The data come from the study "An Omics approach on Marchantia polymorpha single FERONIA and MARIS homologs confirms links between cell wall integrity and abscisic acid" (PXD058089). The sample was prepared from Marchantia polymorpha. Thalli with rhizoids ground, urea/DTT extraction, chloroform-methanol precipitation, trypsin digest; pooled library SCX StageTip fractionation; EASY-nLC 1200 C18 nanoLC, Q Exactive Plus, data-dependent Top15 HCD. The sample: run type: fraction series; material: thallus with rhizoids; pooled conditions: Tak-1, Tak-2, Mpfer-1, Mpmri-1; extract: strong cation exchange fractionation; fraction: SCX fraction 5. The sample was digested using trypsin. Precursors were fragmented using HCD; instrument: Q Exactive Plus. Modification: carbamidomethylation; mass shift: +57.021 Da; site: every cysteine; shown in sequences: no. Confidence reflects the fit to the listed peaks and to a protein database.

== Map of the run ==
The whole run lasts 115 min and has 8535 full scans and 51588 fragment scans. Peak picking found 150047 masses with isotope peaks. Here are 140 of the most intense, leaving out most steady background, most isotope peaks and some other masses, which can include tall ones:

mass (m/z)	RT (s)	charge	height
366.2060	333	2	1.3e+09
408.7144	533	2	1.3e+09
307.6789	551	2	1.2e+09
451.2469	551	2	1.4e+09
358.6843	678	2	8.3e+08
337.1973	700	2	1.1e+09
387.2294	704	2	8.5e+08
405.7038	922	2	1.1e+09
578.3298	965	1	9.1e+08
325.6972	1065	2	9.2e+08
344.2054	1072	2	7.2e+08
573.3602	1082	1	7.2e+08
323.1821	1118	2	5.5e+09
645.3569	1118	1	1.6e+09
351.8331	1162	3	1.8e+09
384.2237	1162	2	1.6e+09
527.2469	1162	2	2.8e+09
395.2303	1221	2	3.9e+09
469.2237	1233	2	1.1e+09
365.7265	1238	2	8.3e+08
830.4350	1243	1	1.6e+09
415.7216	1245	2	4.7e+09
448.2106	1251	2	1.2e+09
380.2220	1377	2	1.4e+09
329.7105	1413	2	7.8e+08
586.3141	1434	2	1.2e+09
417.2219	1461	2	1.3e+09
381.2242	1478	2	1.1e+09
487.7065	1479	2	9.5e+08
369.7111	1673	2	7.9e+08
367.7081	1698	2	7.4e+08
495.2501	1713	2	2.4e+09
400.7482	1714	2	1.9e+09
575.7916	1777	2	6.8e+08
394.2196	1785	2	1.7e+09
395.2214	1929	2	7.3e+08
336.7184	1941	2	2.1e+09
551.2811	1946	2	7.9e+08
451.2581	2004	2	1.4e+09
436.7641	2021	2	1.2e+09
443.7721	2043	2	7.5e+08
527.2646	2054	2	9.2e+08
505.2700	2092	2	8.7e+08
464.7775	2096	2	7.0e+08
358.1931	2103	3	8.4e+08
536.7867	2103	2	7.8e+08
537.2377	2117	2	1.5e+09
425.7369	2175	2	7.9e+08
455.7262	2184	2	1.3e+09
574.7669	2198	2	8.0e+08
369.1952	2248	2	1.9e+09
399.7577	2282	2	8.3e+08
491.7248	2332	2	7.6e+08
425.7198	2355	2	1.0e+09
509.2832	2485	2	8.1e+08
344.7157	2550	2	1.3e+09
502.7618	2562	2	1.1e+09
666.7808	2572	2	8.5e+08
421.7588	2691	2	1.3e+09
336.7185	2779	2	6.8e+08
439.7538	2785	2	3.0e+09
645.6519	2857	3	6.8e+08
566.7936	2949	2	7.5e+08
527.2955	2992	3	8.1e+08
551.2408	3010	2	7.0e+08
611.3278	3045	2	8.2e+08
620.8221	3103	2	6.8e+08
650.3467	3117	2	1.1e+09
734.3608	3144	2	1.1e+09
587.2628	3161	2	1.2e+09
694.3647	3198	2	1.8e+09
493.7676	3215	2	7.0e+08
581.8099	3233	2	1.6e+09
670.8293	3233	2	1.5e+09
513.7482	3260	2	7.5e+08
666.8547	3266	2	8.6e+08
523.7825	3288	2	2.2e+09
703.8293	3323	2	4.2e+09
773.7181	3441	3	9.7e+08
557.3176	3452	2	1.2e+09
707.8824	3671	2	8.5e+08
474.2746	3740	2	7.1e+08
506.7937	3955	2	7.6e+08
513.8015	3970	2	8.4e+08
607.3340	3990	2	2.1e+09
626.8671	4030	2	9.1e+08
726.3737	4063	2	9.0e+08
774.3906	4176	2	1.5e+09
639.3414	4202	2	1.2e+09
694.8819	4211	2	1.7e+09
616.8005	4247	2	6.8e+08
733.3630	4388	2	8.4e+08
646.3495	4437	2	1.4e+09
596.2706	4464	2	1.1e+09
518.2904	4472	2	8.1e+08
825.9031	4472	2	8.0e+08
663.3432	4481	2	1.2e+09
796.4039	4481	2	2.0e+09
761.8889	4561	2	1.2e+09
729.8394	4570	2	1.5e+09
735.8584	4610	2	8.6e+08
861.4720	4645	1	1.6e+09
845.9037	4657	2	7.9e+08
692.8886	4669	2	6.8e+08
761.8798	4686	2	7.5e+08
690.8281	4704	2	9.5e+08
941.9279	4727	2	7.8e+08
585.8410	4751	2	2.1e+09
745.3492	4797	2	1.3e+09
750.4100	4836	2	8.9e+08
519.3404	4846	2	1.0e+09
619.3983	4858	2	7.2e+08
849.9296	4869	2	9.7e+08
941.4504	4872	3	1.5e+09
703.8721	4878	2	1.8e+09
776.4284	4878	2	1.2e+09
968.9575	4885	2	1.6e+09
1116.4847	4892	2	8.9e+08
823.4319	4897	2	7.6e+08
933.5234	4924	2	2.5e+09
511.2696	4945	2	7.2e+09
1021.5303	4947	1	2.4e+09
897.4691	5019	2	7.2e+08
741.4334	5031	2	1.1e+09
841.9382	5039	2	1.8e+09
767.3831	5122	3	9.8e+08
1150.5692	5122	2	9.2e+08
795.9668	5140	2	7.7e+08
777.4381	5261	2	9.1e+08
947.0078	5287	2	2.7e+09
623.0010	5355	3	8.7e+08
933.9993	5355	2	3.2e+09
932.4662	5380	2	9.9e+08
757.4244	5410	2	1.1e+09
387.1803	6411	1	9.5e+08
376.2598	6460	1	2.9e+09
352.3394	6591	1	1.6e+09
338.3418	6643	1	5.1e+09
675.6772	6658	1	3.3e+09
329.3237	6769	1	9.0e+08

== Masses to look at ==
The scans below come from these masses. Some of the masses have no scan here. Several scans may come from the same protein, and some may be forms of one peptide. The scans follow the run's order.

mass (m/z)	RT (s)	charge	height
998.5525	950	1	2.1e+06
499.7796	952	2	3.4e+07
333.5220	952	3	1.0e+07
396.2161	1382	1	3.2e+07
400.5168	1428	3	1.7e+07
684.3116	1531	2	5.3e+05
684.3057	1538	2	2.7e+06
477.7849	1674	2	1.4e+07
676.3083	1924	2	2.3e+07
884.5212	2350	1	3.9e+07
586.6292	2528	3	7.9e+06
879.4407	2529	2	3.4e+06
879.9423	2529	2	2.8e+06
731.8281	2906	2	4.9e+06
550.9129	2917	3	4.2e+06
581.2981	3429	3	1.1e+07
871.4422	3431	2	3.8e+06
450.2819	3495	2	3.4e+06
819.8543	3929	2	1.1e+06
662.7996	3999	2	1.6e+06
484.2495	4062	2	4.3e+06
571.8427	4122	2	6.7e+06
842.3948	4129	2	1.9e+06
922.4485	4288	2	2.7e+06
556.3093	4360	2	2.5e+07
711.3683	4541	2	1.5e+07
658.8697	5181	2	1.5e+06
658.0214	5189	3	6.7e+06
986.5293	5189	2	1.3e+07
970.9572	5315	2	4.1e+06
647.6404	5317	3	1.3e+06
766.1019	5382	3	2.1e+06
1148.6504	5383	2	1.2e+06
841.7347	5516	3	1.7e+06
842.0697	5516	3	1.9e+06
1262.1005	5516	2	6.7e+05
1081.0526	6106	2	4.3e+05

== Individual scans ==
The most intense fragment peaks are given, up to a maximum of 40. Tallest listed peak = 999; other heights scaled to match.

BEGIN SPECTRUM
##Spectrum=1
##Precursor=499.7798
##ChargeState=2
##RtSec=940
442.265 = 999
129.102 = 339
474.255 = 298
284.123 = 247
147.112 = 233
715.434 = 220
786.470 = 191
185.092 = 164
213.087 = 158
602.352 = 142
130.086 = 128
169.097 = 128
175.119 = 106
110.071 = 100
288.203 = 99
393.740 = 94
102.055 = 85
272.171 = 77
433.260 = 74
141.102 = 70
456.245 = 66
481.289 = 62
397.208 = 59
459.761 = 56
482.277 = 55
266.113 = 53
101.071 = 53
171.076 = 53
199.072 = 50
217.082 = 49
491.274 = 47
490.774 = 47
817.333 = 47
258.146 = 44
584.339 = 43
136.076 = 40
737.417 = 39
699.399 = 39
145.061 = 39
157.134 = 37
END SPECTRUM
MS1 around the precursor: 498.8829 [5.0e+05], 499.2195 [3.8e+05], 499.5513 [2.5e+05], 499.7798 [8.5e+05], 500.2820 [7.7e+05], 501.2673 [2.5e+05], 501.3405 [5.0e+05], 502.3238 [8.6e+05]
ID: DPALKPTEK, probability 99%
Source protein: Lipoxygenase (AXG93_4776s1140, A0A176VTJ9)
Labelled peaks: y1+ = 147.112; y4+ = 474.255; y5+ = 602.352; y6+ = 715.434; y7+ = 786.470; y7++ = 393.740; y8++ = 442.265; b2+ = 213.087; b3+ = 284.123; b4+ = 397.208; y1-H2O+ = 129.102; y1-NH3+ = 130.086; y2-H2O+ = 258.146; y4-H2O+ = 456.245; y5-H2O+ = 584.339; y8-H2O++ = 433.260; b3-H2O+ = 266.113; a2+ = 185.092; prec-H2O++ = 490.774; PA-CO internal = 141.102; PA internal = 169.097; imm E = 102.055; prec-H2O++ 13C = 491.274

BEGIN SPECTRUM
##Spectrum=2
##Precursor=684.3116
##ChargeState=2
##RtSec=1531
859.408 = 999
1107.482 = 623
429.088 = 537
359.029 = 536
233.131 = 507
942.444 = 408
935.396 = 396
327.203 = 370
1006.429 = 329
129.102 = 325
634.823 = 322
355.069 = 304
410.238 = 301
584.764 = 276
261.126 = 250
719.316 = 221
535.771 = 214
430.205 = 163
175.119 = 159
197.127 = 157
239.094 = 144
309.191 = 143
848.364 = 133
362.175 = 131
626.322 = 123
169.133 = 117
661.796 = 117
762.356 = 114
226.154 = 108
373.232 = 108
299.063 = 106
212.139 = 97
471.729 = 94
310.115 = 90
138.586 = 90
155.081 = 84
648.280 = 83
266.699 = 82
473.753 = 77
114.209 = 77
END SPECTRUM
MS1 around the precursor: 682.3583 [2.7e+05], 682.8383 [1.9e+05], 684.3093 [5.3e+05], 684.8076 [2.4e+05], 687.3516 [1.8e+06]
ID: M[Oxidation]LTASEAQCANR, probability 90%
Source protein: Lipoxygenase (AXG93_4776s1140, A0A176VTJ9)
Labelled peaks: y1+ = 175.119; y5+ = 648.280; y6+ = 719.316; y7+ = 848.364; y8+ = 935.396; y9+ = 1006.429; y10+ = 1107.482; b2+ = 261.126; b3+ = 362.175; b2-CH4SO+ = 197.127; a2+ = 233.131

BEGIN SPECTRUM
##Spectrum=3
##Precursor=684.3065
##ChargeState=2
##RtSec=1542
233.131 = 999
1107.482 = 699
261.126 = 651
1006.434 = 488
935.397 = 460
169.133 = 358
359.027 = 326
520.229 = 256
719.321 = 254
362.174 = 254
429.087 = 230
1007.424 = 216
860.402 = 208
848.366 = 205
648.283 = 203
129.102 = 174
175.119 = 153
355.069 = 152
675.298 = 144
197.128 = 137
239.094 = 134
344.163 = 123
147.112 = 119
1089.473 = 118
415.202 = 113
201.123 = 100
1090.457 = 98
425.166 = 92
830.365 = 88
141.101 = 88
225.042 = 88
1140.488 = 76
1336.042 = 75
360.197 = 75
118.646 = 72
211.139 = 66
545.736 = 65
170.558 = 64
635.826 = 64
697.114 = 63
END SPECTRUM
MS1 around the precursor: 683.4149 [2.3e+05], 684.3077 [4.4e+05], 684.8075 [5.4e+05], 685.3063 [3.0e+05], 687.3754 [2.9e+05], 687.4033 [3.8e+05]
Same precursor as scan 2 and at about the same time. The peaks in common include scan 2's b2+, b3+, y1+, y5+, y6+, y8+, y9+ and y10+.
ID: M[Oxidation]LTASEAQCANR, probability 99%
Source protein: Lipoxygenase (AXG93_4776s1140, A0A176VTJ9)
Labelled peaks: y1+ = 175.119; y3+ = 360.197; y4+ = 520.229; y5+ = 648.283; y6+ = 719.321; y8+ = 935.397; y9+ = 1006.434; y10+ = 1107.482; b2+ = 261.126; b3+ = 362.174; y10-H2O+ = 1089.473; y10-NH3+ = 1090.457; y10-NH3++ = 545.736; b2-CH4SO+ = 197.128; b3-H2O+ = 344.163; b4-H2O+ = 415.202; b8-H2O+ = 830.365; a2+ = 233.131; prec-H2O++ = 675.298

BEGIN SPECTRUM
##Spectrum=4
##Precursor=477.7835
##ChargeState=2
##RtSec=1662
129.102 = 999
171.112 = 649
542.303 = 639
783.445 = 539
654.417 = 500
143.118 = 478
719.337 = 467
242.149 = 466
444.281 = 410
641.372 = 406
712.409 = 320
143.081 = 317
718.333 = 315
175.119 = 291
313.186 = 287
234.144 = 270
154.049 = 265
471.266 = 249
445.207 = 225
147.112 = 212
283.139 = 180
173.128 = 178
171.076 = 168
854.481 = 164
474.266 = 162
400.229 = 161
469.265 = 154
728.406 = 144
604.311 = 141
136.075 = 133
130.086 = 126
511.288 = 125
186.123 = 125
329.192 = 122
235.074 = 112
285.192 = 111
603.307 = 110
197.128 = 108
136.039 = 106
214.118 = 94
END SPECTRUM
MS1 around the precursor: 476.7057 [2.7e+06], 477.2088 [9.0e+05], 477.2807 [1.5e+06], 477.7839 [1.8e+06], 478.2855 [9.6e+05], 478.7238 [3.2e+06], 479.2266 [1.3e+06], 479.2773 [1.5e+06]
ID: VAAAVAAAGPR via the M+1 peak, probability 99%
Source protein: RNA helicase (AXG93_4548s1280, A0A176W8N1)
Labelled peaks: y1+ = 175.119; y3+ = 329.192; y4+ = 400.229; y5+ = 471.266; y6+ = 542.303; y7+ = 641.372; y8+ = 712.409; y9+ = 783.445; y10+ = 854.481; b2+ = 171.112; b3+ = 242.149; b4+ = 313.186; a2+ = 143.118; a4+ = 285.192; AA internal = 143.081; AAA internal = 214.118

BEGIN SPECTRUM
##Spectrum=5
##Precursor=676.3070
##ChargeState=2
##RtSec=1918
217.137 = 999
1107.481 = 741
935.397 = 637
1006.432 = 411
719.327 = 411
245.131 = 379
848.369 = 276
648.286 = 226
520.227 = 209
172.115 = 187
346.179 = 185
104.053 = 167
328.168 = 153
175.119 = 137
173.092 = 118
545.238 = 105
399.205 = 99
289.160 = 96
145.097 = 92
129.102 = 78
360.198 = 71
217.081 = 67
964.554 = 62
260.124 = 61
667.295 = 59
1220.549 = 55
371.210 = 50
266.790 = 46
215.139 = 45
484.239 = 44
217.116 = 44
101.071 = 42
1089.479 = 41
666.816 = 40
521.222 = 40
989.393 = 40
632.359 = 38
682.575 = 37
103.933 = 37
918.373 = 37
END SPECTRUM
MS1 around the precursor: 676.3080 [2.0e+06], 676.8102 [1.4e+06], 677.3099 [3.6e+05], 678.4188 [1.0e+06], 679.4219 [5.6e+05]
Compared with scan 3, the neutral mass is about 16.00 Da lighter. Recurring here: scan 3's y1+, y3+, y4+, y5+, y6+, y8+, y9+ and y10+. Moved by the same mass: that scan's b2+ to 245.131, b3+ to 346.179.
ID: MLTASEAQCANR, probability 99%
Source protein: Lipoxygenase (AXG93_4776s1140, A0A176VTJ9)
Labelled peaks: y1+ = 175.119; y2+ = 289.160; y3+ = 360.198; y4+ = 520.227; y5+ = 648.286; y6+ = 719.327; y7+ = 848.369; y8+ = 935.397; y9+ = 1006.432; y10+ = 1107.481; b2+ = 245.131; b3+ = 346.179; y8-NH3+ = 918.373; y10-H2O+ = 1089.479; y10-H2O++ = 545.238; b3-H2O+ = 328.168; b4-H2O+ = 399.205; a2+ = 217.137; prec-H2O++ = 667.295; TA-CO internal = 145.097; TA internal = 173.092; LT internal = 215.139; SE internal = 217.081; TAS internal = 260.124; imm Q = 101.071; imm M = 104.053

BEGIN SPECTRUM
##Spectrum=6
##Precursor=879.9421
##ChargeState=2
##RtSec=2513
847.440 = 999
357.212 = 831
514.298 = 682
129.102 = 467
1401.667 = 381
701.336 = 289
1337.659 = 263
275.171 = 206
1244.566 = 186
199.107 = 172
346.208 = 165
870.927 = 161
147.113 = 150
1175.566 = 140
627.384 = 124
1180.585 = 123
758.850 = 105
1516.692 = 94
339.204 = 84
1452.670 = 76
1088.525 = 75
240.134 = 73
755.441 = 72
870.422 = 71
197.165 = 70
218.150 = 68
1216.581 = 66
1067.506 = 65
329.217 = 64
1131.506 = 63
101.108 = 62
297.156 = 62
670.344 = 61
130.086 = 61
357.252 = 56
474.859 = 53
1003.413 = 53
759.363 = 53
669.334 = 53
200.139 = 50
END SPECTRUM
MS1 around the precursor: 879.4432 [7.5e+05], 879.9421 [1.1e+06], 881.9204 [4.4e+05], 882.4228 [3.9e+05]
ID: KIDPESGM[Oxidation]EQLPAAGAK via the M+1 peak, probability 99%
Source protein: Lipoxygenase (AXG93_4776s1140, A0A176VTJ9)
Labelled peaks: y1+ = 147.113; y2+ = 218.150; y3+ = 275.171; y4+ = 346.208; y6+ = 514.298; y7+ = 627.384; y8+ = 755.441; y12+ = 1175.566; y14+ = 1401.667; y14++ = 701.336; y15+ = 1516.692; y15++ = 758.850; b3+ = 357.212; b6+ = 670.344; b10+ = 1131.506; y1-H2O+ = 129.102; y1-NH3+ = 130.086; y2-H2O+ = 200.139; y14-CH4SO++ = 669.334; b3-H2O+ = 339.204; b10-CH4SO+ = 1067.506; b11-CH4SO+ = 1180.585; a1+ = 101.108; a3+ = 329.217; prec-CH4SO++ = 847.440; prec-NH3++ = 870.927; PAA internal = 240.134; PAAG internal = 297.156

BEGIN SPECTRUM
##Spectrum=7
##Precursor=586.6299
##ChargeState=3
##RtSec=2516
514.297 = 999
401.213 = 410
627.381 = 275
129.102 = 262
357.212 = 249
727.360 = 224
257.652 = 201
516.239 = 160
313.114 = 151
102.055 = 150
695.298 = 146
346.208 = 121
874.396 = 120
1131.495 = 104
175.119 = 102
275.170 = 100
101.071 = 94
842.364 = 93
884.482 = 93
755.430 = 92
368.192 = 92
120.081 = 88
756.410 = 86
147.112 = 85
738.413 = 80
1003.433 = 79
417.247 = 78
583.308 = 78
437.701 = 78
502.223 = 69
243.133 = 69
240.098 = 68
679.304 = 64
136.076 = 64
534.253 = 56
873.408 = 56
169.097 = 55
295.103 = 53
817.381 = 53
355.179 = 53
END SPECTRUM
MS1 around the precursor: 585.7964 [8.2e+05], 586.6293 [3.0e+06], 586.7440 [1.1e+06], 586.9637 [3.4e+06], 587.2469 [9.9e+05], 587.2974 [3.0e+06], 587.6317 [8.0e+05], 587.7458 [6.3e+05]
ID: KIDPESGM[Oxidation]EQLPAAGAK, probability 99%
Source protein: Lipoxygenase (AXG93_4776s1140, A0A176VTJ9)
Labelled peaks: y1+ = 147.112; y3+ = 275.170; y4+ = 346.208; y5+ = 417.247; y6+ = 514.297; y6++ = 257.652; y7+ = 627.381; y9+ = 884.482; b3+ = 357.212; b5+ = 583.308; b7+ = 727.360; b8+ = 874.396; b8++ = 437.701; b9+ = 1003.433; b9++ = 502.223; b10+ = 1131.495; y1-H2O+ = 129.102; y8-NH3+ = 738.413; b7-H2O++ = 355.179; PA internal = 169.097; PAAGA internal = 368.192; imm Q = 101.071; imm E = 102.055

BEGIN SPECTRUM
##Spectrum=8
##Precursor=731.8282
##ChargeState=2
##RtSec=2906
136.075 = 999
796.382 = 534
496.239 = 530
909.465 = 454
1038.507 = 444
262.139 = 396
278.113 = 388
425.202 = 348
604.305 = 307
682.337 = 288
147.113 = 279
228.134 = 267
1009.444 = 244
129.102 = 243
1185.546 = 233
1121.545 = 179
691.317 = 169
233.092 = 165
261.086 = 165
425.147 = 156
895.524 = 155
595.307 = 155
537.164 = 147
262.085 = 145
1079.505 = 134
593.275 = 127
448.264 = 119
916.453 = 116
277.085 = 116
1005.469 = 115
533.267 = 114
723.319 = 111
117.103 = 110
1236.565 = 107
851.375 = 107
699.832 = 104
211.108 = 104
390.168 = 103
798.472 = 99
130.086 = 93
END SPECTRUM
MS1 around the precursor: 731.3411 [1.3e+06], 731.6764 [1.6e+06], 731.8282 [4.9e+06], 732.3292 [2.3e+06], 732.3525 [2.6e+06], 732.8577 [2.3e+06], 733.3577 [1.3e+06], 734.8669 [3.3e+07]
ID: YNM[Oxidation]ELNSVAYDK, probability 99%
Source protein: Lipoxygenase (AXG93_4776s1140, A0A176VTJ9)
Labelled peaks: y1+ = 147.113; y2+ = 262.139; y3+ = 425.202; y4+ = 496.239; y5+ = 595.307; y6+ = 682.337; y7+ = 796.382; y8+ = 909.465; y9+ = 1038.507; y10+ = 1185.546; y10++ = 593.275; b2+ = 278.113; b3+ = 425.147; y1-H2O+ = 129.102; y1-NH3+ = 130.086; y10-CH4SO+ = 1121.545; b2-NH3+ = 261.086; b4-NH3+ = 537.164; prec-CH4SO++ = 699.832; prec-NH3++ = 723.319; LN internal = 228.134; NM[Oxidation] internal = 262.085; M[Oxidation]E internal = 277.085; M[Oxidation]EL internal = 390.168; imm Y = 136.075

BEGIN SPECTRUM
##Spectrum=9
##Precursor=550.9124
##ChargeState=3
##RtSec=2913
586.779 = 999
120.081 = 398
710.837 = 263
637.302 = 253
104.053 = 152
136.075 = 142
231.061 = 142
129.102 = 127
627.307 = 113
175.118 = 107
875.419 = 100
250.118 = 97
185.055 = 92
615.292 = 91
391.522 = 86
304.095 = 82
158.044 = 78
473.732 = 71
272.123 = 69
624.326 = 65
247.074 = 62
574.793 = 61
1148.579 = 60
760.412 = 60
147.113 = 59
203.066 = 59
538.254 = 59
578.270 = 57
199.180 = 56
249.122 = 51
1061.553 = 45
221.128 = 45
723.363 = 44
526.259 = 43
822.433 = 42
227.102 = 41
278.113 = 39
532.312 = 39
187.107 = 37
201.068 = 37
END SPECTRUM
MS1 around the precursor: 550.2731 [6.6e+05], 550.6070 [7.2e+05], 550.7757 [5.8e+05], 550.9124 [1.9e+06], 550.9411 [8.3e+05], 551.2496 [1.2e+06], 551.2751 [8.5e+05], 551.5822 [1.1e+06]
ID: no reliable match

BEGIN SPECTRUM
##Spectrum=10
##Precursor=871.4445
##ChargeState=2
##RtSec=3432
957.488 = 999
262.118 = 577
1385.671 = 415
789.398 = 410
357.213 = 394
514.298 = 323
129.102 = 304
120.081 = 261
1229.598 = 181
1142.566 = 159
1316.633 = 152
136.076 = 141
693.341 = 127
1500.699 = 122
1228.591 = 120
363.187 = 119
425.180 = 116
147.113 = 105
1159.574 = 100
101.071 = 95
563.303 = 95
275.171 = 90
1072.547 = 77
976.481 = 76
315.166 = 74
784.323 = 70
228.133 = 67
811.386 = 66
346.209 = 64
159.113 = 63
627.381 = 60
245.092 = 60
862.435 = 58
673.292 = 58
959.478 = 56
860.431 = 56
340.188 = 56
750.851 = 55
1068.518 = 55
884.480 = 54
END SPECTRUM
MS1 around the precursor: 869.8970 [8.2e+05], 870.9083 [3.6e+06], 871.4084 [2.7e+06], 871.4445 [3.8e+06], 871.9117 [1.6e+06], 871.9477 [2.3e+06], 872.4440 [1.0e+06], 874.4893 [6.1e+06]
Against scan 7, this peptide measures about 15.99 Da lighter. The peaks in common include that scan's b3+, y1+, y3+, y4+, y6+, y7+ and y9+.
ID: KIDPESGMEQLPAAGAK, probability 99%
Source protein: Lipoxygenase (AXG93_4776s1140, A0A176VTJ9)
Labelled peaks: y1+ = 147.113; y3+ = 275.171; y4+ = 346.209; y6+ = 514.298; y7+ = 627.381; y9+ = 884.480; y11+ = 1072.547; y12+ = 1159.574; y14+ = 1385.671; y14++ = 693.341; y15+ = 1500.699; y15++ = 750.851; b3+ = 357.213; b11+ = 1228.591; y1-H2O+ = 129.102; b3-NH3+ = 340.188; prec-H2O++ = 862.435; imm Q = 101.071
Probable second peptide in the scan: FNYSSGQPAPESITDK/2 at m/z 870.91, with b2+ = 262.118; y3+ = 363.187; b3+ = 425.180; y5+ = 563.303; b7+ = 784.323; y7+ = 789.398; y8+ = 860.431; y9+ = 957.488; y11+ = 1142.566; y12+ = 1229.598; y13+ = 1316.633

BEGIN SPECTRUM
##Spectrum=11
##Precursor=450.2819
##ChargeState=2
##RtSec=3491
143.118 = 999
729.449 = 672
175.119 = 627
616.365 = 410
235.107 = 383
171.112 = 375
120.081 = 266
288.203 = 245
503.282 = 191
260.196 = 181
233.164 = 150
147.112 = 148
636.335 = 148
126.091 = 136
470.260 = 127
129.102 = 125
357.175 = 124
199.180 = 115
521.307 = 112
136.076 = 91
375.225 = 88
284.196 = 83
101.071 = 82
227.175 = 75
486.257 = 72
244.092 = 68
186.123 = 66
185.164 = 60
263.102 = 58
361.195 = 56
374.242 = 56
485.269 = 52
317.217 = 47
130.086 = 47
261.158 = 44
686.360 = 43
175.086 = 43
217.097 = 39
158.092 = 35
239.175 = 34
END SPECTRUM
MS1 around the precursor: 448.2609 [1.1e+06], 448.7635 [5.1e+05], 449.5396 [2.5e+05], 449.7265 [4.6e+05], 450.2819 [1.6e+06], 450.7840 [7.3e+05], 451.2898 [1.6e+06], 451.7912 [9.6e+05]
ID: AVILQDLK, probability 99%
Source protein: ABC1 atypical kinase-like domain-containing protein (AXG93_3960s1450, A0A176VH72)
Labelled peaks: y1+ = 147.112; y2+ = 260.196; y3+ = 375.225; y4+ = 503.282; y5+ = 616.365; y6+ = 729.449; b2+ = 171.112; b3+ = 284.196; y1-H2O+ = 129.102; y1-NH3+ = 130.086; y4-H2O+ = 485.269; y4-NH3+ = 486.257; a2+ = 143.118; IL-CO internal = 199.180; IL internal = 227.175; QD internal = 244.092; LQD internal = 357.175; ILQD internal = 470.260; imm Q = 101.071

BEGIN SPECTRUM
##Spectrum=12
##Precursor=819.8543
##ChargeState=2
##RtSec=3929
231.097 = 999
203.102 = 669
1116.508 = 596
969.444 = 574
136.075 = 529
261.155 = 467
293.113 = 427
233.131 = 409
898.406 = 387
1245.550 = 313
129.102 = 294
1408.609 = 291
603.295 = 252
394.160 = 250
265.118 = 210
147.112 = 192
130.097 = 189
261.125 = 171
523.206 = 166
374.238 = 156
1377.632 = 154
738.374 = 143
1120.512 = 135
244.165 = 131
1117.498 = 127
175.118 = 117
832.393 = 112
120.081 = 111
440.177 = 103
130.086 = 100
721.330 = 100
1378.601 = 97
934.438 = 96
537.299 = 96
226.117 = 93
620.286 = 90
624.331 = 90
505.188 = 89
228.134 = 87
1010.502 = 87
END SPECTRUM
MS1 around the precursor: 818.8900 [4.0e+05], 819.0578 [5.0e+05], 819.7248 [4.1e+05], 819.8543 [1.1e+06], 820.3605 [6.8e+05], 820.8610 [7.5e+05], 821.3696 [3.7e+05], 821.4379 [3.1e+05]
ID: TEYEFACNSYINK, probability 90%
Source protein: Lipoxygenase (AXG93_4776s1140, A0A176VTJ9)
Labelled peaks: y1+ = 147.112; y2+ = 261.155; y3+ = 374.238; y4+ = 537.299; y5+ = 624.331; y6+ = 738.374; y7+ = 898.406; y8+ = 969.444; y9+ = 1116.508; y10+ = 1245.550; y11+ = 1408.609; b2+ = 231.097; b3+ = 394.160; b4+ = 523.206; y1-H2O+ = 129.102; y1-NH3+ = 130.086; b4-H2O+ = 505.188; a2+ = 203.102; IN internal = 228.134; EY-CO internal = 265.118; EY internal = 293.113; YEF internal = 440.177; imm F = 120.081; imm Y = 136.075

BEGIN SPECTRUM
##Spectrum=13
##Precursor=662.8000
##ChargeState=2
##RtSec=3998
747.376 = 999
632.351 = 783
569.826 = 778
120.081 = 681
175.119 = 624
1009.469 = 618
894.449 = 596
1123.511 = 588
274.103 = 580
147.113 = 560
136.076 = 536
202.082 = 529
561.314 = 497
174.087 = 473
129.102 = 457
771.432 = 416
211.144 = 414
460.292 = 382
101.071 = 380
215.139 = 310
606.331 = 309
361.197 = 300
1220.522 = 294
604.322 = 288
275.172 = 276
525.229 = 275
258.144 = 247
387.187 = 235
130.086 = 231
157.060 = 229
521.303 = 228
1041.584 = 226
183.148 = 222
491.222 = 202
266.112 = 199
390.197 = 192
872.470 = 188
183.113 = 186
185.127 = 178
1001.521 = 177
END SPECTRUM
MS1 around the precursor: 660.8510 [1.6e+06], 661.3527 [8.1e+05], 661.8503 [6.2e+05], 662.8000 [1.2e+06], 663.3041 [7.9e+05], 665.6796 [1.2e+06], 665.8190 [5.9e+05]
ID: NSNDFDATVWR, probability 99%
Source protein: Probable Ufm1-specific protease (AXG93_4182s1340, A0A176VHB0)
Labelled peaks: y1+ = 175.119; y2+ = 361.197; y4+ = 561.314; y5+ = 632.351; y6+ = 747.376; y7+ = 894.449; y8+ = 1009.469; y9+ = 1123.511; b2+ = 202.082; a2+ = 174.087; DATV internal = 387.187; imm F = 120.081

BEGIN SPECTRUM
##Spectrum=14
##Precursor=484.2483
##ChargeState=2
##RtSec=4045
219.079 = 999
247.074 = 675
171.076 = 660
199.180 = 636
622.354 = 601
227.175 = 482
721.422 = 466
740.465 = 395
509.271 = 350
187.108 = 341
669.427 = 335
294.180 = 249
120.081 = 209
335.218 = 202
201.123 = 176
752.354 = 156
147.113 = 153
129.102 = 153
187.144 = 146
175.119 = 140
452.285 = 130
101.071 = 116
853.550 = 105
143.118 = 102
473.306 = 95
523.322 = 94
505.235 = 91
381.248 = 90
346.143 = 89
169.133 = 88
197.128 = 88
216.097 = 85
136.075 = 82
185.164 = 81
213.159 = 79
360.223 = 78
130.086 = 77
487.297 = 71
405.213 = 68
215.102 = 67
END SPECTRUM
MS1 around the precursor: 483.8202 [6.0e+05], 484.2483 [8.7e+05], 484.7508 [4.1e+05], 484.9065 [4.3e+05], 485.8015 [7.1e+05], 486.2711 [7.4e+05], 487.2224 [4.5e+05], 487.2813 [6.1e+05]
ID: DMVLSQFK, probability 99%
Source protein: RNA helicase (AXG93_4548s1280, A0A176W8N1)
Labelled peaks: y1+ = 147.113; y2+ = 294.180; y4+ = 509.271; y5+ = 622.354; y6+ = 721.422; b2+ = 247.074; b3+ = 346.143; y1-H2O+ = 129.102; y1-NH3+ = 130.086; y3-NH3+ = 405.213; a2+ = 219.079; VL-CO internal = 185.164; LS internal = 201.123; VL internal = 213.159; SQ internal = 216.097; imm Q = 101.071; imm F = 120.081

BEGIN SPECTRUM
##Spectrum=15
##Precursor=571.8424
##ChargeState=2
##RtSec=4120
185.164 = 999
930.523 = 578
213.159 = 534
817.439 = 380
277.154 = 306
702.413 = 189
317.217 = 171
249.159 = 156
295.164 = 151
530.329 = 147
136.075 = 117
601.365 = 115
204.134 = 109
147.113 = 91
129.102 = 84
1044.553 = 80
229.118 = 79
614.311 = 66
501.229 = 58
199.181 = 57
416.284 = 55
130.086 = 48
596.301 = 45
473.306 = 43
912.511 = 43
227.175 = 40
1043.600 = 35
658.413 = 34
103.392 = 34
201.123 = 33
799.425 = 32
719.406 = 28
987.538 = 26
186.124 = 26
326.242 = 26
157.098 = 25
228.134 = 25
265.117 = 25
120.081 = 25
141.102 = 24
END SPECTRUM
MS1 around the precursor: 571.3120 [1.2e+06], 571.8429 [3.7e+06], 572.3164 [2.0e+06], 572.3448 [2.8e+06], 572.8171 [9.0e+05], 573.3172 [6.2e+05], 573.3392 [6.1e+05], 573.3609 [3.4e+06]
ID: VIIDTAGGVLGK, probability 99%
Source protein: ABC1 atypical kinase-like domain-containing protein (AXG93_3960s1450, A0A176VH72)
Labelled peaks: y1+ = 147.113; y2+ = 204.134; y3+ = 317.217; y4+ = 416.284; y5+ = 473.306; y6+ = 530.329; y7+ = 601.365; y8+ = 702.413; y9+ = 817.439; y10+ = 930.523; y11+ = 1043.600; b2+ = 213.159; b3+ = 326.242; y1-H2O+ = 129.102; y1-NH3+ = 130.086; y2-H2O+ = 186.124; y9-H2O+ = 799.425; y10-H2O+ = 912.511; a2+ = 185.164; GV internal = 157.098; II-CO internal = 199.181; ID-CO internal = 201.123; II internal = 227.175; ID internal = 229.118

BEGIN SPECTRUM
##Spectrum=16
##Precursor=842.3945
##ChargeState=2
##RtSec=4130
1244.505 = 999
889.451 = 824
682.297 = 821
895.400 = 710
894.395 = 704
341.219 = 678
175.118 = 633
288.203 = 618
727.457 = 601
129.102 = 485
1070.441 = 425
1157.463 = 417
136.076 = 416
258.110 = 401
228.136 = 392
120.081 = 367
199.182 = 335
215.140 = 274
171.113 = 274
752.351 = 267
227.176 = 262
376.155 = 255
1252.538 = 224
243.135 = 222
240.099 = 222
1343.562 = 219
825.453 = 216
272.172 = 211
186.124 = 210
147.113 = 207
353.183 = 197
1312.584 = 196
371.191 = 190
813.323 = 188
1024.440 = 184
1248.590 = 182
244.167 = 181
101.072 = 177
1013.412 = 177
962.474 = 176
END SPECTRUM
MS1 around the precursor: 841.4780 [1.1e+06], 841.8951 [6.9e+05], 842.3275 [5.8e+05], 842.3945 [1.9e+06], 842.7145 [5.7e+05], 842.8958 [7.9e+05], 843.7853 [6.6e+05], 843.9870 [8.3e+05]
ID: ILNVSSGAEMPSYCR, probability 99%
Source protein: Probable Ufm1-specific protease (AXG93_4182s1340, A0A176VHB0)
Labelled peaks: y1+ = 175.118; y5+ = 682.297; y6+ = 813.323; y8+ = 1013.412; y9+ = 1070.441; y10+ = 1157.463; y11+ = 1244.505; y12+ = 1343.562; b2+ = 227.176; b3+ = 341.219; a2+ = 199.182; GAE-H2O internal = 240.099; GAE internal = 258.110; imm Y = 136.076

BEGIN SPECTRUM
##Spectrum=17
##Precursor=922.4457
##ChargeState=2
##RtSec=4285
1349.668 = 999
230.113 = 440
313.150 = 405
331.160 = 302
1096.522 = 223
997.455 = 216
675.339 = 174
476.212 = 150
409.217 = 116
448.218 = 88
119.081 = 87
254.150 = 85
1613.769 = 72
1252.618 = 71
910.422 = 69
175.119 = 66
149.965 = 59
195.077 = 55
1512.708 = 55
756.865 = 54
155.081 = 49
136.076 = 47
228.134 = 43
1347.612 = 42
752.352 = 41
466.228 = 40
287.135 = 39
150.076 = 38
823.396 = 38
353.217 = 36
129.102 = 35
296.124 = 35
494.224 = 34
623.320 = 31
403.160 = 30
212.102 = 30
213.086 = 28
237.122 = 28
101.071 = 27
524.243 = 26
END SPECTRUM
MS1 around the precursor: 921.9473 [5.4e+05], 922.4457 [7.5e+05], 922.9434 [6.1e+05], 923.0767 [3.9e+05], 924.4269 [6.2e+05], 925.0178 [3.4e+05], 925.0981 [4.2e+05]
ID: TQTYPGVVSSAEVDAYR via the M+1 peak, probability 99%
Source protein: RNA helicase (AXG93_4548s1280, A0A176W8N1)
Labelled peaks: y1+ = 175.119; y3+ = 409.217; y4+ = 524.243; y5+ = 623.320; y6+ = 752.352; y7+ = 823.396; y8+ = 910.422; y9+ = 997.455; y10+ = 1096.522; y12+ = 1252.618; y13+ = 1349.668; y13++ = 675.339; y14+ = 1512.708; y14++ = 756.865; y15+ = 1613.769; b2+ = 230.113; b3+ = 331.160; b4+ = 494.224; b2-H2O+ = 212.102; b2-NH3+ = 213.086; b3-H2O+ = 313.150; b4-H2O+ = 476.212; a4+ = 466.228; PG internal = 155.081; PGV internal = 254.150; PGVV internal = 353.217; imm Q = 101.071; imm Y = 136.076

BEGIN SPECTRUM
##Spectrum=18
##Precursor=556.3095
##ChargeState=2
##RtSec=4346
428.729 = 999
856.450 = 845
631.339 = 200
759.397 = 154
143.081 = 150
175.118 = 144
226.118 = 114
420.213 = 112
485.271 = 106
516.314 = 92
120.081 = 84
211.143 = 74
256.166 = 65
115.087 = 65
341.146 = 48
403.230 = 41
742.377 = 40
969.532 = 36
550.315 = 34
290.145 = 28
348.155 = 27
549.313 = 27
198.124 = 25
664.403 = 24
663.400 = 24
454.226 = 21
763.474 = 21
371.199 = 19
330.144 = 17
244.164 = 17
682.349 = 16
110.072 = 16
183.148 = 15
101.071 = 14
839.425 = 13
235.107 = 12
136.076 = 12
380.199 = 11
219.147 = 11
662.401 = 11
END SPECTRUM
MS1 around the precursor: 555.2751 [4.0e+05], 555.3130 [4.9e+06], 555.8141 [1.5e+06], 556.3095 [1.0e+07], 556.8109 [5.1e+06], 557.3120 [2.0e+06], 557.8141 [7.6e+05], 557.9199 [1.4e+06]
ID: AALPQDLLDR, probability 99%
Source protein: Lipoxygenase (AXG93_4776s1140, A0A176VTJ9)
Labelled peaks: y1+ = 175.118; y2+ = 290.145; y3+ = 403.230; y4+ = 516.314; y5+ = 631.339; y6+ = 759.397; y6++ = 380.199; y7+ = 856.450; y7++ = 428.729; y8+ = 969.532; y8++ = 485.271; b2+ = 143.081; b3+ = 256.166; y6-NH3+ = 742.377; y6-H2O++ = 371.199; y7-NH3+ = 839.425; y7-NH3++ = 420.213; a2+ = 115.087; LP-CO internal = 183.148; PQ-CO internal = 198.124; LP internal = 211.143; PQ internal = 226.118; PQD internal = 341.146; LPQD internal = 454.226; imm Q = 101.071

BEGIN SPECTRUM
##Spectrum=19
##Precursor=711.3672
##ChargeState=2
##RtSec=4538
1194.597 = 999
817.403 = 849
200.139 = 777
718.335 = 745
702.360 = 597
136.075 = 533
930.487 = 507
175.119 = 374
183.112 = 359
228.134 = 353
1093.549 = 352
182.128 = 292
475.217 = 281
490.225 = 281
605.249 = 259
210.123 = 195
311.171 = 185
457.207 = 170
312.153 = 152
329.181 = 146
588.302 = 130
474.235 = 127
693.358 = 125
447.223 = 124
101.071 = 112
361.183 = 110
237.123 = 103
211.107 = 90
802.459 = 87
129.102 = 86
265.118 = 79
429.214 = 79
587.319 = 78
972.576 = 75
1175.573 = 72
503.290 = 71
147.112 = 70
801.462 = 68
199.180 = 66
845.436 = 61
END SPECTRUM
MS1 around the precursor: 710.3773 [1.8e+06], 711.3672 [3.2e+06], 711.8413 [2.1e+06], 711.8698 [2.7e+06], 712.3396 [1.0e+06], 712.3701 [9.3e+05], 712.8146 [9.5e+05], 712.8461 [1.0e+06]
ID: QVTYLVLDEADR, probability 99%
Source protein: RNA helicase (AXG93_4548s1280, A0A176W8N1)
Labelled peaks: y1+ = 175.119; y3+ = 361.183; y4+ = 490.225; y5+ = 605.249; y6+ = 718.335; y7+ = 817.403; y8+ = 930.487; y9+ = 1093.549; y10+ = 1194.597; b2+ = 228.134; b3+ = 329.181; b2-H2O+ = 210.123; b2-NH3+ = 211.107; b3-H2O+ = 311.171; b3-NH3+ = 312.153; b4-H2O+ = 474.235; b4-NH3+ = 475.217; b5-H2O+ = 587.319; b5-NH3+ = 588.302; a1+ = 101.071; a2+ = 200.139; prec-H2O++ = 702.360; TY-CO internal = 237.123; TY internal = 265.118; imm Y = 136.075

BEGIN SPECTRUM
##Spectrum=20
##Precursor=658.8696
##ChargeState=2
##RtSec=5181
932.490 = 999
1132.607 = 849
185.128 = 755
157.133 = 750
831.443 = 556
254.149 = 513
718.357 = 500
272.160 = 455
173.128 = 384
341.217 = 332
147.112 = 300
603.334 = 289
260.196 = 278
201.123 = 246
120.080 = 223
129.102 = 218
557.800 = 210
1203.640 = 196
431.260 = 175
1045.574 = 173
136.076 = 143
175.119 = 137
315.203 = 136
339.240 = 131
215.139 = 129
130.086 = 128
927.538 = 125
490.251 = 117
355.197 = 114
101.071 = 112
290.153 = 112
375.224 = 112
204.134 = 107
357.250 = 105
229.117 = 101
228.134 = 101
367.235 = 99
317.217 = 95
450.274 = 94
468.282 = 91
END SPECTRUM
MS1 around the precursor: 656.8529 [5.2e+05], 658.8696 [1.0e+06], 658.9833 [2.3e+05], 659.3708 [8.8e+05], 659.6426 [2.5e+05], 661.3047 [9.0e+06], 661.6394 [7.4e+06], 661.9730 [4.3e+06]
ID: LASLTLDLDDLK, probability 99%
Source protein: ABC1 atypical kinase-like domain-containing protein (AXG93_3960s1450, A0A176VH72)
Labelled peaks: y1+ = 147.112; y2+ = 260.196; y3+ = 375.224; y4+ = 490.251; y5+ = 603.334; y6+ = 718.357; y7+ = 831.443; y8+ = 932.490; y9+ = 1045.574; y10+ = 1132.607; y11+ = 1203.640; b2+ = 185.128; b3+ = 272.160; y1-H2O+ = 129.102; y1-NH3+ = 130.086; y10-H2O++ = 557.800; b3-H2O+ = 254.149; b4-H2O+ = 367.235; b5-H2O+ = 468.282; a2+ = 157.133; SL-CO internal = 173.128; SL internal = 201.123; LT internal = 215.139; LD internal = 229.117

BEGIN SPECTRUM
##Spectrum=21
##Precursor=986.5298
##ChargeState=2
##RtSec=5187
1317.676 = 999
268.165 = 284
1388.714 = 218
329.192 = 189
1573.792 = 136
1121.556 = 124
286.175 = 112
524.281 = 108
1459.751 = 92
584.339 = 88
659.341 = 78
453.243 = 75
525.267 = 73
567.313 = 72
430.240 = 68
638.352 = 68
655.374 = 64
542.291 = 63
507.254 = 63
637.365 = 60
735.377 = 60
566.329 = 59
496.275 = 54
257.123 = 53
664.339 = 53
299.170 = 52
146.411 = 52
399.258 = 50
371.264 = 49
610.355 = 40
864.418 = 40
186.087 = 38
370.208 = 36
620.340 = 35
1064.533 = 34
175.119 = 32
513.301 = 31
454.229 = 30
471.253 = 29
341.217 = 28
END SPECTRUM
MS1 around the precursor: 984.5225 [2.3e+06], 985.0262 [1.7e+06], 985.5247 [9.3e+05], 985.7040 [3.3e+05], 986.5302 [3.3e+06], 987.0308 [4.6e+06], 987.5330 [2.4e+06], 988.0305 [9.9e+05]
ID: ATLINAAPVGSLEASFTPGR, probability 99%
Source protein: Lipoxygenase (AXG93_4776s1140, A0A176VTJ9)
Labelled peaks: y1+ = 175.119; y3+ = 329.192; y4+ = 430.240; y6+ = 664.339; y7+ = 735.377; y8+ = 864.418; y10+ = 1064.533; y11+ = 1121.556; y13+ = 1317.676; y13++ = 659.341; y14+ = 1388.714; y15+ = 1459.751; y16+ = 1573.792; b3+ = 286.175; b4+ = 399.258; b5+ = 513.301; b6+ = 584.339; b7+ = 655.374; b3-H2O+ = 268.165; b5-NH3+ = 496.275; b6-H2O+ = 566.329; b6-NH3+ = 567.313; b7-H2O+ = 637.365; b7-NH3+ = 638.352; a4+ = 371.264; NA internal = 186.087; NAA internal = 257.123; INA internal = 299.170; LIN internal = 341.217; INAA internal = 370.208

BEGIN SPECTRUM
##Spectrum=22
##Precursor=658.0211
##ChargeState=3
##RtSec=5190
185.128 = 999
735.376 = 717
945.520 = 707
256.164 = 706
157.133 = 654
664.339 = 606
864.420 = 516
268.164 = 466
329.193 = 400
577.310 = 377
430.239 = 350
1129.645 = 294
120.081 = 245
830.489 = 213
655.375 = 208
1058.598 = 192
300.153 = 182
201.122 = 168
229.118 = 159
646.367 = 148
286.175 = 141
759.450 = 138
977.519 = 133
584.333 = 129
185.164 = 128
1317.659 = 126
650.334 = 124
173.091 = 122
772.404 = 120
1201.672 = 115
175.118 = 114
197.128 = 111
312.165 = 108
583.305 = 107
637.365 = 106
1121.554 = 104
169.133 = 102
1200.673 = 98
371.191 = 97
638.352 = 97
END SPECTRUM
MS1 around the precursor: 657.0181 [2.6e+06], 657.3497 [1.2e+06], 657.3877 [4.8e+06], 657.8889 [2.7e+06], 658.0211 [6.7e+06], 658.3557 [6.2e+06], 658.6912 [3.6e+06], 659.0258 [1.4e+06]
The same neutral mass as scan 21, in a different charge state and at about the same time. The peaks in common include that scan's b7+, y1+, y3+, y4+, y6+, y7+, y8+ and y11+.
ID: ATLINAAPVGSLEASFTPGR, probability 99%
Source protein: Lipoxygenase (AXG93_4776s1140, A0A176VTJ9)
Labelled peaks: y1+ = 175.118; y3+ = 329.193; y4+ = 430.239; y5+ = 577.310; y6+ = 664.339; y7+ = 735.376; y8+ = 864.420; y11+ = 1121.554; b2+ = 173.091; b3+ = 286.175; b6+ = 584.333; b7+ = 655.375; y3-NH3+ = 312.165; y13-H2O++ = 650.334; b3-H2O+ = 268.164; b7-H2O+ = 637.365; b7-NH3+ = 638.352; PV-CO internal = 169.133; PV internal = 197.128; SL internal = 201.122; PVGSLE internal = 583.305; imm F = 120.081

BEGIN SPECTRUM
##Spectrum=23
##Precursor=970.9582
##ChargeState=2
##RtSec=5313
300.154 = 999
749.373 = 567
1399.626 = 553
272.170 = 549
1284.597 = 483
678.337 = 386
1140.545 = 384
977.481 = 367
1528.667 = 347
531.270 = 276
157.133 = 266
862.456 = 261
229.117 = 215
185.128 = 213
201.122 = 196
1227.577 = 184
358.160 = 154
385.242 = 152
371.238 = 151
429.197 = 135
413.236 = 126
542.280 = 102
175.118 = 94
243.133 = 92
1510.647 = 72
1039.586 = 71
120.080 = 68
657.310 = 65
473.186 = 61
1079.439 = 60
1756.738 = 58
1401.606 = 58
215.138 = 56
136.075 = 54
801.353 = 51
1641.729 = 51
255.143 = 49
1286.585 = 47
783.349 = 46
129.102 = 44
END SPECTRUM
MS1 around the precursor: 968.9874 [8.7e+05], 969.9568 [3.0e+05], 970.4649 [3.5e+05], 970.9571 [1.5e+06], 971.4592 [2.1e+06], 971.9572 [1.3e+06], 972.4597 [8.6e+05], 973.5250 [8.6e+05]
ID: ALDLEDGSYDIAFCVPR, probability 99%
Source protein: Lipoxygenase (AXG93_4776s1140, A0A176VTJ9)
Labelled peaks: y1+ = 175.118; y2+ = 272.170; y3+ = 371.238; y4+ = 531.270; y5+ = 678.337; y6+ = 749.373; y7+ = 862.456; y8+ = 977.481; y9+ = 1140.545; y10+ = 1227.577; y11+ = 1284.597; y12+ = 1399.626; y13+ = 1528.667; b2+ = 185.128; b3+ = 300.154; b4+ = 413.236; b5+ = 542.280; b6+ = 657.310; b8+ = 801.353; b10+ = 1079.439; y2-NH3+ = 255.143; y13-H2O+ = 1510.647; b8-H2O+ = 783.349; a2+ = 157.133; a4+ = 385.242; LD-CO internal = 201.122; LE-CO internal = 215.138; LD internal = 229.117; LE internal = 243.133; DLE internal = 358.160; DLED internal = 473.186; imm F = 120.080; imm Y = 136.075

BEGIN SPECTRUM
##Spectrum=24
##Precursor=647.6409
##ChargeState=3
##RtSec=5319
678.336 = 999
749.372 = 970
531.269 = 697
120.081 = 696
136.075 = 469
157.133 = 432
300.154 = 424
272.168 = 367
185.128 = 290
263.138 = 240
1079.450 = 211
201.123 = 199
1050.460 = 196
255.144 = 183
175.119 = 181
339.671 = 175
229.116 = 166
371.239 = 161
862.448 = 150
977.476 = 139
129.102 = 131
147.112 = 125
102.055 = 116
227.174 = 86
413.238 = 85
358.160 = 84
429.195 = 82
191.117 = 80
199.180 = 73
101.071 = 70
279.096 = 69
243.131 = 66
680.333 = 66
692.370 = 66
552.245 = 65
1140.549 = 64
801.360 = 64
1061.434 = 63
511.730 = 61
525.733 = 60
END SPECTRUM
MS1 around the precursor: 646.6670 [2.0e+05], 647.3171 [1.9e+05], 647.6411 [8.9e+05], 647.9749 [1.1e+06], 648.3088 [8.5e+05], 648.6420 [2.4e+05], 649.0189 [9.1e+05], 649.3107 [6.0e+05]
Same neutral mass as scan 23, in a different charge state and at about the same time. Recurring here: scan 23's y2+, y3+, y4+, y5+, y6+, y7+, y8+ and y9+.
ID: ALDLEDGSYDIAFCVPR, probability 99%
Source protein: Lipoxygenase (AXG93_4776s1140, A0A176VTJ9)
Labelled peaks: y1+ = 175.119; y2+ = 272.168; y3+ = 371.239; y4+ = 531.269; y5+ = 678.336; y5++ = 339.671; y6+ = 749.372; y7+ = 862.448; y8+ = 977.476; y9+ = 1140.549; b2+ = 185.128; b3+ = 300.154; b4+ = 413.238; b8+ = 801.360; b10+ = 1079.450; y2-NH3+ = 255.144; b10-H2O+ = 1061.434; a2+ = 157.133; LD-CO internal = 201.123; LD internal = 229.116; LE internal = 243.131; YD internal = 279.096; DLE internal = 358.160; imm E = 102.055; imm F = 120.081; imm Y = 136.075

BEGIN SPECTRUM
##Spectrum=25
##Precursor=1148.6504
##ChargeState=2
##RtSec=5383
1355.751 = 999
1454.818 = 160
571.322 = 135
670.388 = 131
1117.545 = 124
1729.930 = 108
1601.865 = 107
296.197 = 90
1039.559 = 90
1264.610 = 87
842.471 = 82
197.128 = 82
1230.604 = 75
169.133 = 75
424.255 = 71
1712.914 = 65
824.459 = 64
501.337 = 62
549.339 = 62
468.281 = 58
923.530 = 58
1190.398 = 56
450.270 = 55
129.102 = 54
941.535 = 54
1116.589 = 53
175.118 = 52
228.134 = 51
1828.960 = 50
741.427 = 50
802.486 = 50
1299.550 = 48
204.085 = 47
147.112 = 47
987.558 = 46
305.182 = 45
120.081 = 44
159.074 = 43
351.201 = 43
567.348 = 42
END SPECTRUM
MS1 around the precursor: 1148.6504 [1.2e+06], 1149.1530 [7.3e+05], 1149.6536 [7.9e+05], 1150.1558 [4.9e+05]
ID: VTAPVVQFVPAAENATTVQILK, probability 90%
Source protein: Probable Ufm1-specific protease (AXG93_4182s1340, A0A176VHB0)
Labelled peaks: y1+ = 147.112; y4+ = 501.337; y13+ = 1355.751; y14+ = 1454.818; y15+ = 1601.865; y16+ = 1729.930; b5+ = 468.281; b6+ = 567.348; b8+ = 842.471; b9+ = 941.535; y1-H2O+ = 129.102; y16-NH3+ = 1712.914; b4-H2O+ = 351.201; b5-H2O+ = 450.270; b6-H2O+ = 549.339; b8-H2O+ = 824.459; b9-H2O+ = 923.530; PV-CO internal = 169.133; PV internal = 197.128; VQ internal = 228.134; PVV internal = 296.197; PVVQ internal = 424.255; PVVQF internal = 571.322; PVVQFV internal = 670.388; imm F = 120.081

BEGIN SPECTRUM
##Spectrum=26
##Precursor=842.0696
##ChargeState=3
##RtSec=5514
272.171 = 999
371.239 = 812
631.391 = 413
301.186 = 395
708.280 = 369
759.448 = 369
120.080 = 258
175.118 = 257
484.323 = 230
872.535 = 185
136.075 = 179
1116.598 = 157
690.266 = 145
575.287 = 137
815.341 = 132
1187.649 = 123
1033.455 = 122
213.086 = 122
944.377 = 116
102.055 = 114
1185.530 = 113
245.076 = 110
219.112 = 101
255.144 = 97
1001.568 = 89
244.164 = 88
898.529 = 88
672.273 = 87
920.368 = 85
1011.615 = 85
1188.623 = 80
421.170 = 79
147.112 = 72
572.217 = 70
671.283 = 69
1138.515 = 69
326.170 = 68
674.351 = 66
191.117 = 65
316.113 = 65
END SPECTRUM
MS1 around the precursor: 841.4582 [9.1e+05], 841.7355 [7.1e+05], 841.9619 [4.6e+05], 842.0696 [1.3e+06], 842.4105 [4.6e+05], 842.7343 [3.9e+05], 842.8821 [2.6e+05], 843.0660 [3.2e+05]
ID: FASDTGEPDLSSEADELQFIVPR via the M+1 peak, probability 99%
Source protein: Probable Ufm1-specific protease (AXG93_4182s1340, A0A176VHB0)
Labelled peaks: y1+ = 175.118; y2+ = 272.171; y3+ = 371.239; y4+ = 484.323; y5+ = 631.391; y6+ = 759.448; y7+ = 872.535; y8+ = 1001.568; y9+ = 1116.598; b2+ = 219.112; b4+ = 421.170; b7+ = 708.280; b9+ = 920.368; y2-NH3+ = 255.144; b7-H2O+ = 690.266; a2+ = 191.117; PD internal = 213.086; DE internal = 245.076; EAD internal = 316.113; PDL internal = 326.170; imm E = 102.055; imm F = 120.080

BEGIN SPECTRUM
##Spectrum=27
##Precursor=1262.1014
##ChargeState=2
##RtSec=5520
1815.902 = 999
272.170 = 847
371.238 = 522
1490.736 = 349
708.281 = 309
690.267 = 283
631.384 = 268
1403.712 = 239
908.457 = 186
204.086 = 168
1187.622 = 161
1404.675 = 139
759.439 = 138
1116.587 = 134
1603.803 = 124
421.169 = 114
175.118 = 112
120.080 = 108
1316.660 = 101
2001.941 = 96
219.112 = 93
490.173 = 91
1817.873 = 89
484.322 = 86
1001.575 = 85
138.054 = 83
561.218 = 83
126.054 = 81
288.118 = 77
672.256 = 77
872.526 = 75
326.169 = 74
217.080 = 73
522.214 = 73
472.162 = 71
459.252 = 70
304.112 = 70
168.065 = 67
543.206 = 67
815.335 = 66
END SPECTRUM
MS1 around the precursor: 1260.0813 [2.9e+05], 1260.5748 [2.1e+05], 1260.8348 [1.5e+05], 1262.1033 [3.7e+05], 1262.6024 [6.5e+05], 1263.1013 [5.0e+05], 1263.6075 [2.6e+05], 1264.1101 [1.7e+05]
ID: FASDTGEPDLSSEADELQFIVPR, probability 99%
Source protein: Probable Ufm1-specific protease (AXG93_4182s1340, A0A176VHB0)
Labelled peaks: y1+ = 175.118; y2+ = 272.170; y3+ = 371.238; y4+ = 484.322; y5+ = 631.384; y6+ = 759.439; y7+ = 872.526; y8+ = 1001.575; y9+ = 1116.587; y10+ = 1187.622; y11+ = 1316.660; y12+ = 1403.712; y13+ = 1490.736; y14+ = 1603.803; y16+ = 1815.902; y16++ = 908.457; y18+ = 2001.941; b2+ = 219.112; b4+ = 421.169; b5+ = 522.214; b7+ = 708.281; b6-H2O+ = 561.218; b7-H2O+ = 690.267; DT internal = 217.080; TGE internal = 288.118; SDT internal = 304.112; PDL internal = 326.169; imm F = 120.080

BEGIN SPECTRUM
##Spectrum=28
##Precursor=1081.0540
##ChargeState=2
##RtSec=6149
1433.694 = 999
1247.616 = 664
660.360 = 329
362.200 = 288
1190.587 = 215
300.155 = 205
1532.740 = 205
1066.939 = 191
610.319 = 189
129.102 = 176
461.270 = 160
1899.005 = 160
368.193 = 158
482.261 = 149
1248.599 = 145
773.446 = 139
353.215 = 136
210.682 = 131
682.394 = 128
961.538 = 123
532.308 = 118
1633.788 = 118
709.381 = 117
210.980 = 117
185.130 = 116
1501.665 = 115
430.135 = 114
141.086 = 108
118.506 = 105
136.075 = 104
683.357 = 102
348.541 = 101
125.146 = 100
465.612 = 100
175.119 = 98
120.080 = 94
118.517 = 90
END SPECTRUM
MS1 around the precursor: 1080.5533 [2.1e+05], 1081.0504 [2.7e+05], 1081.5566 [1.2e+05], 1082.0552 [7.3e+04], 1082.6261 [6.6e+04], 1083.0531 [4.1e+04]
ID: no reliable match

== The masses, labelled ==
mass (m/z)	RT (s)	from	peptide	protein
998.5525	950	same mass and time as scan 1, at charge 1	DPALKPTEK	Lipoxygenase (A0A176VTJ9)
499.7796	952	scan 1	DPALKPTEK	Lipoxygenase (A0A176VTJ9)
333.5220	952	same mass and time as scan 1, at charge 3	DPALKPTEK	Lipoxygenase (A0A176VTJ9)
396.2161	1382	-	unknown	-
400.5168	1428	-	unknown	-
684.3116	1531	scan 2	M[Oxidation]LTASEAQCANR	Lipoxygenase (A0A176VTJ9)
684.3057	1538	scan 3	M[Oxidation]LTASEAQCANR	Lipoxygenase (A0A176VTJ9)
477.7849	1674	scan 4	VAAAVAAAGPR via the M+1 peak	RNA helicase (A0A176W8N1)
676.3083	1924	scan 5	MLTASEAQCANR	Lipoxygenase (A0A176VTJ9)
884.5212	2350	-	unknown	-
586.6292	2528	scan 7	KIDPESGM[Oxidation]EQLPAAGAK	Lipoxygenase (A0A176VTJ9)
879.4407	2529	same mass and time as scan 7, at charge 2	KIDPESGM[Oxidation]EQLPAAGAK	Lipoxygenase (A0A176VTJ9)
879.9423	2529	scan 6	KIDPESGM[Oxidation]EQLPAAGAK via the M+1 peak	Lipoxygenase (A0A176VTJ9)
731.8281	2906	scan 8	YNM[Oxidation]ELNSVAYDK	Lipoxygenase (A0A176VTJ9)
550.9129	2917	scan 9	unknown	-
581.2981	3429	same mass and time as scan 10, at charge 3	KIDPESGMEQLPAAGAK	Lipoxygenase (A0A176VTJ9)
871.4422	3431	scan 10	KIDPESGMEQLPAAGAK	Lipoxygenase (A0A176VTJ9)
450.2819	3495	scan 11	AVILQDLK	ABC1 atypical kinase-like domain-containing protein (A0A176VH72)
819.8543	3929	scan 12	TEYEFACNSYINK	Lipoxygenase (A0A176VTJ9)
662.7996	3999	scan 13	NSNDFDATVWR	Probable Ufm1-specific protease (A0A176VHB0)
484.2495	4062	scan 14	DMVLSQFK	RNA helicase (A0A176W8N1)
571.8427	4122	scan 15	VIIDTAGGVLGK	ABC1 atypical kinase-like domain-containing protein (A0A176VH72)
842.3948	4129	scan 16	ILNVSSGAEMPSYCR	Probable Ufm1-specific protease (A0A176VHB0)
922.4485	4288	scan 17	TQTYPGVVSSAEVDAYR via the M+1 peak	RNA helicase (A0A176W8N1)
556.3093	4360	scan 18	AALPQDLLDR	Lipoxygenase (A0A176VTJ9)
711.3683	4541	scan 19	QVTYLVLDEADR	RNA helicase (A0A176W8N1)
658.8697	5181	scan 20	LASLTLDLDDLK	ABC1 atypical kinase-like domain-containing protein (A0A176VH72)
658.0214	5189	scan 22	ATLINAAPVGSLEASFTPGR	Lipoxygenase (A0A176VTJ9)
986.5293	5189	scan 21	ATLINAAPVGSLEASFTPGR	Lipoxygenase (A0A176VTJ9)
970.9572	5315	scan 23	ALDLEDGSYDIAFCVPR	Lipoxygenase (A0A176VTJ9)
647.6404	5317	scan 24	ALDLEDGSYDIAFCVPR	Lipoxygenase (A0A176VTJ9)
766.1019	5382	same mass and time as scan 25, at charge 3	VTAPVVQFVPAAENATTVQILK	Probable Ufm1-specific protease (A0A176VHB0)
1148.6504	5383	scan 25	VTAPVVQFVPAAENATTVQILK	Probable Ufm1-specific protease (A0A176VHB0)
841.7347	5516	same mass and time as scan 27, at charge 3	FASDTGEPDLSSEADELQFIVPR	Probable Ufm1-specific protease (A0A176VHB0)
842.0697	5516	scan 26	FASDTGEPDLSSEADELQFIVPR via the M+1 peak	Probable Ufm1-specific protease (A0A176VHB0)
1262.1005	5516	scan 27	FASDTGEPDLSSEADELQFIVPR	Probable Ufm1-specific protease (A0A176VHB0)
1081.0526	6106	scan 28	unknown	-

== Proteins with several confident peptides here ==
- Scans 1, 2, 3, 5, 6, 7, 8, 10, 12, 18, 21, 22, 23 and 24: 8 peptides of Lipoxygenase (AXG93_4776s1140, A0A176VTJ9). These scans cover residues 159-175, 207-219, 315-331, 395-403, 502-513, 658-689 and 696-705 of its 955 residues.
- Scans 4, 14, 17 and 19: 4 peptides of RNA helicase (AXG93_4548s1280, A0A176W8N1). These scans cover residues 2-12, 185-201, 417-428 and 555-562 of its 832 residues.
- Scans 11, 15 and 20: 3 peptides of ABC1 atypical kinase-like domain-containing protein (AXG93_3960s1450, A0A176VH72). These scans cover residues 184-191, 541-552 and 711-722 of its 997 residues.
- Scans 13, 16, 25, 26 and 27: 4 peptides of Probable Ufm1-specific protease (AXG93_4182s1340, A0A176VHB0). These scans cover residues 41-63, 140-150, 284-305 and 535-549 of its 640 residues.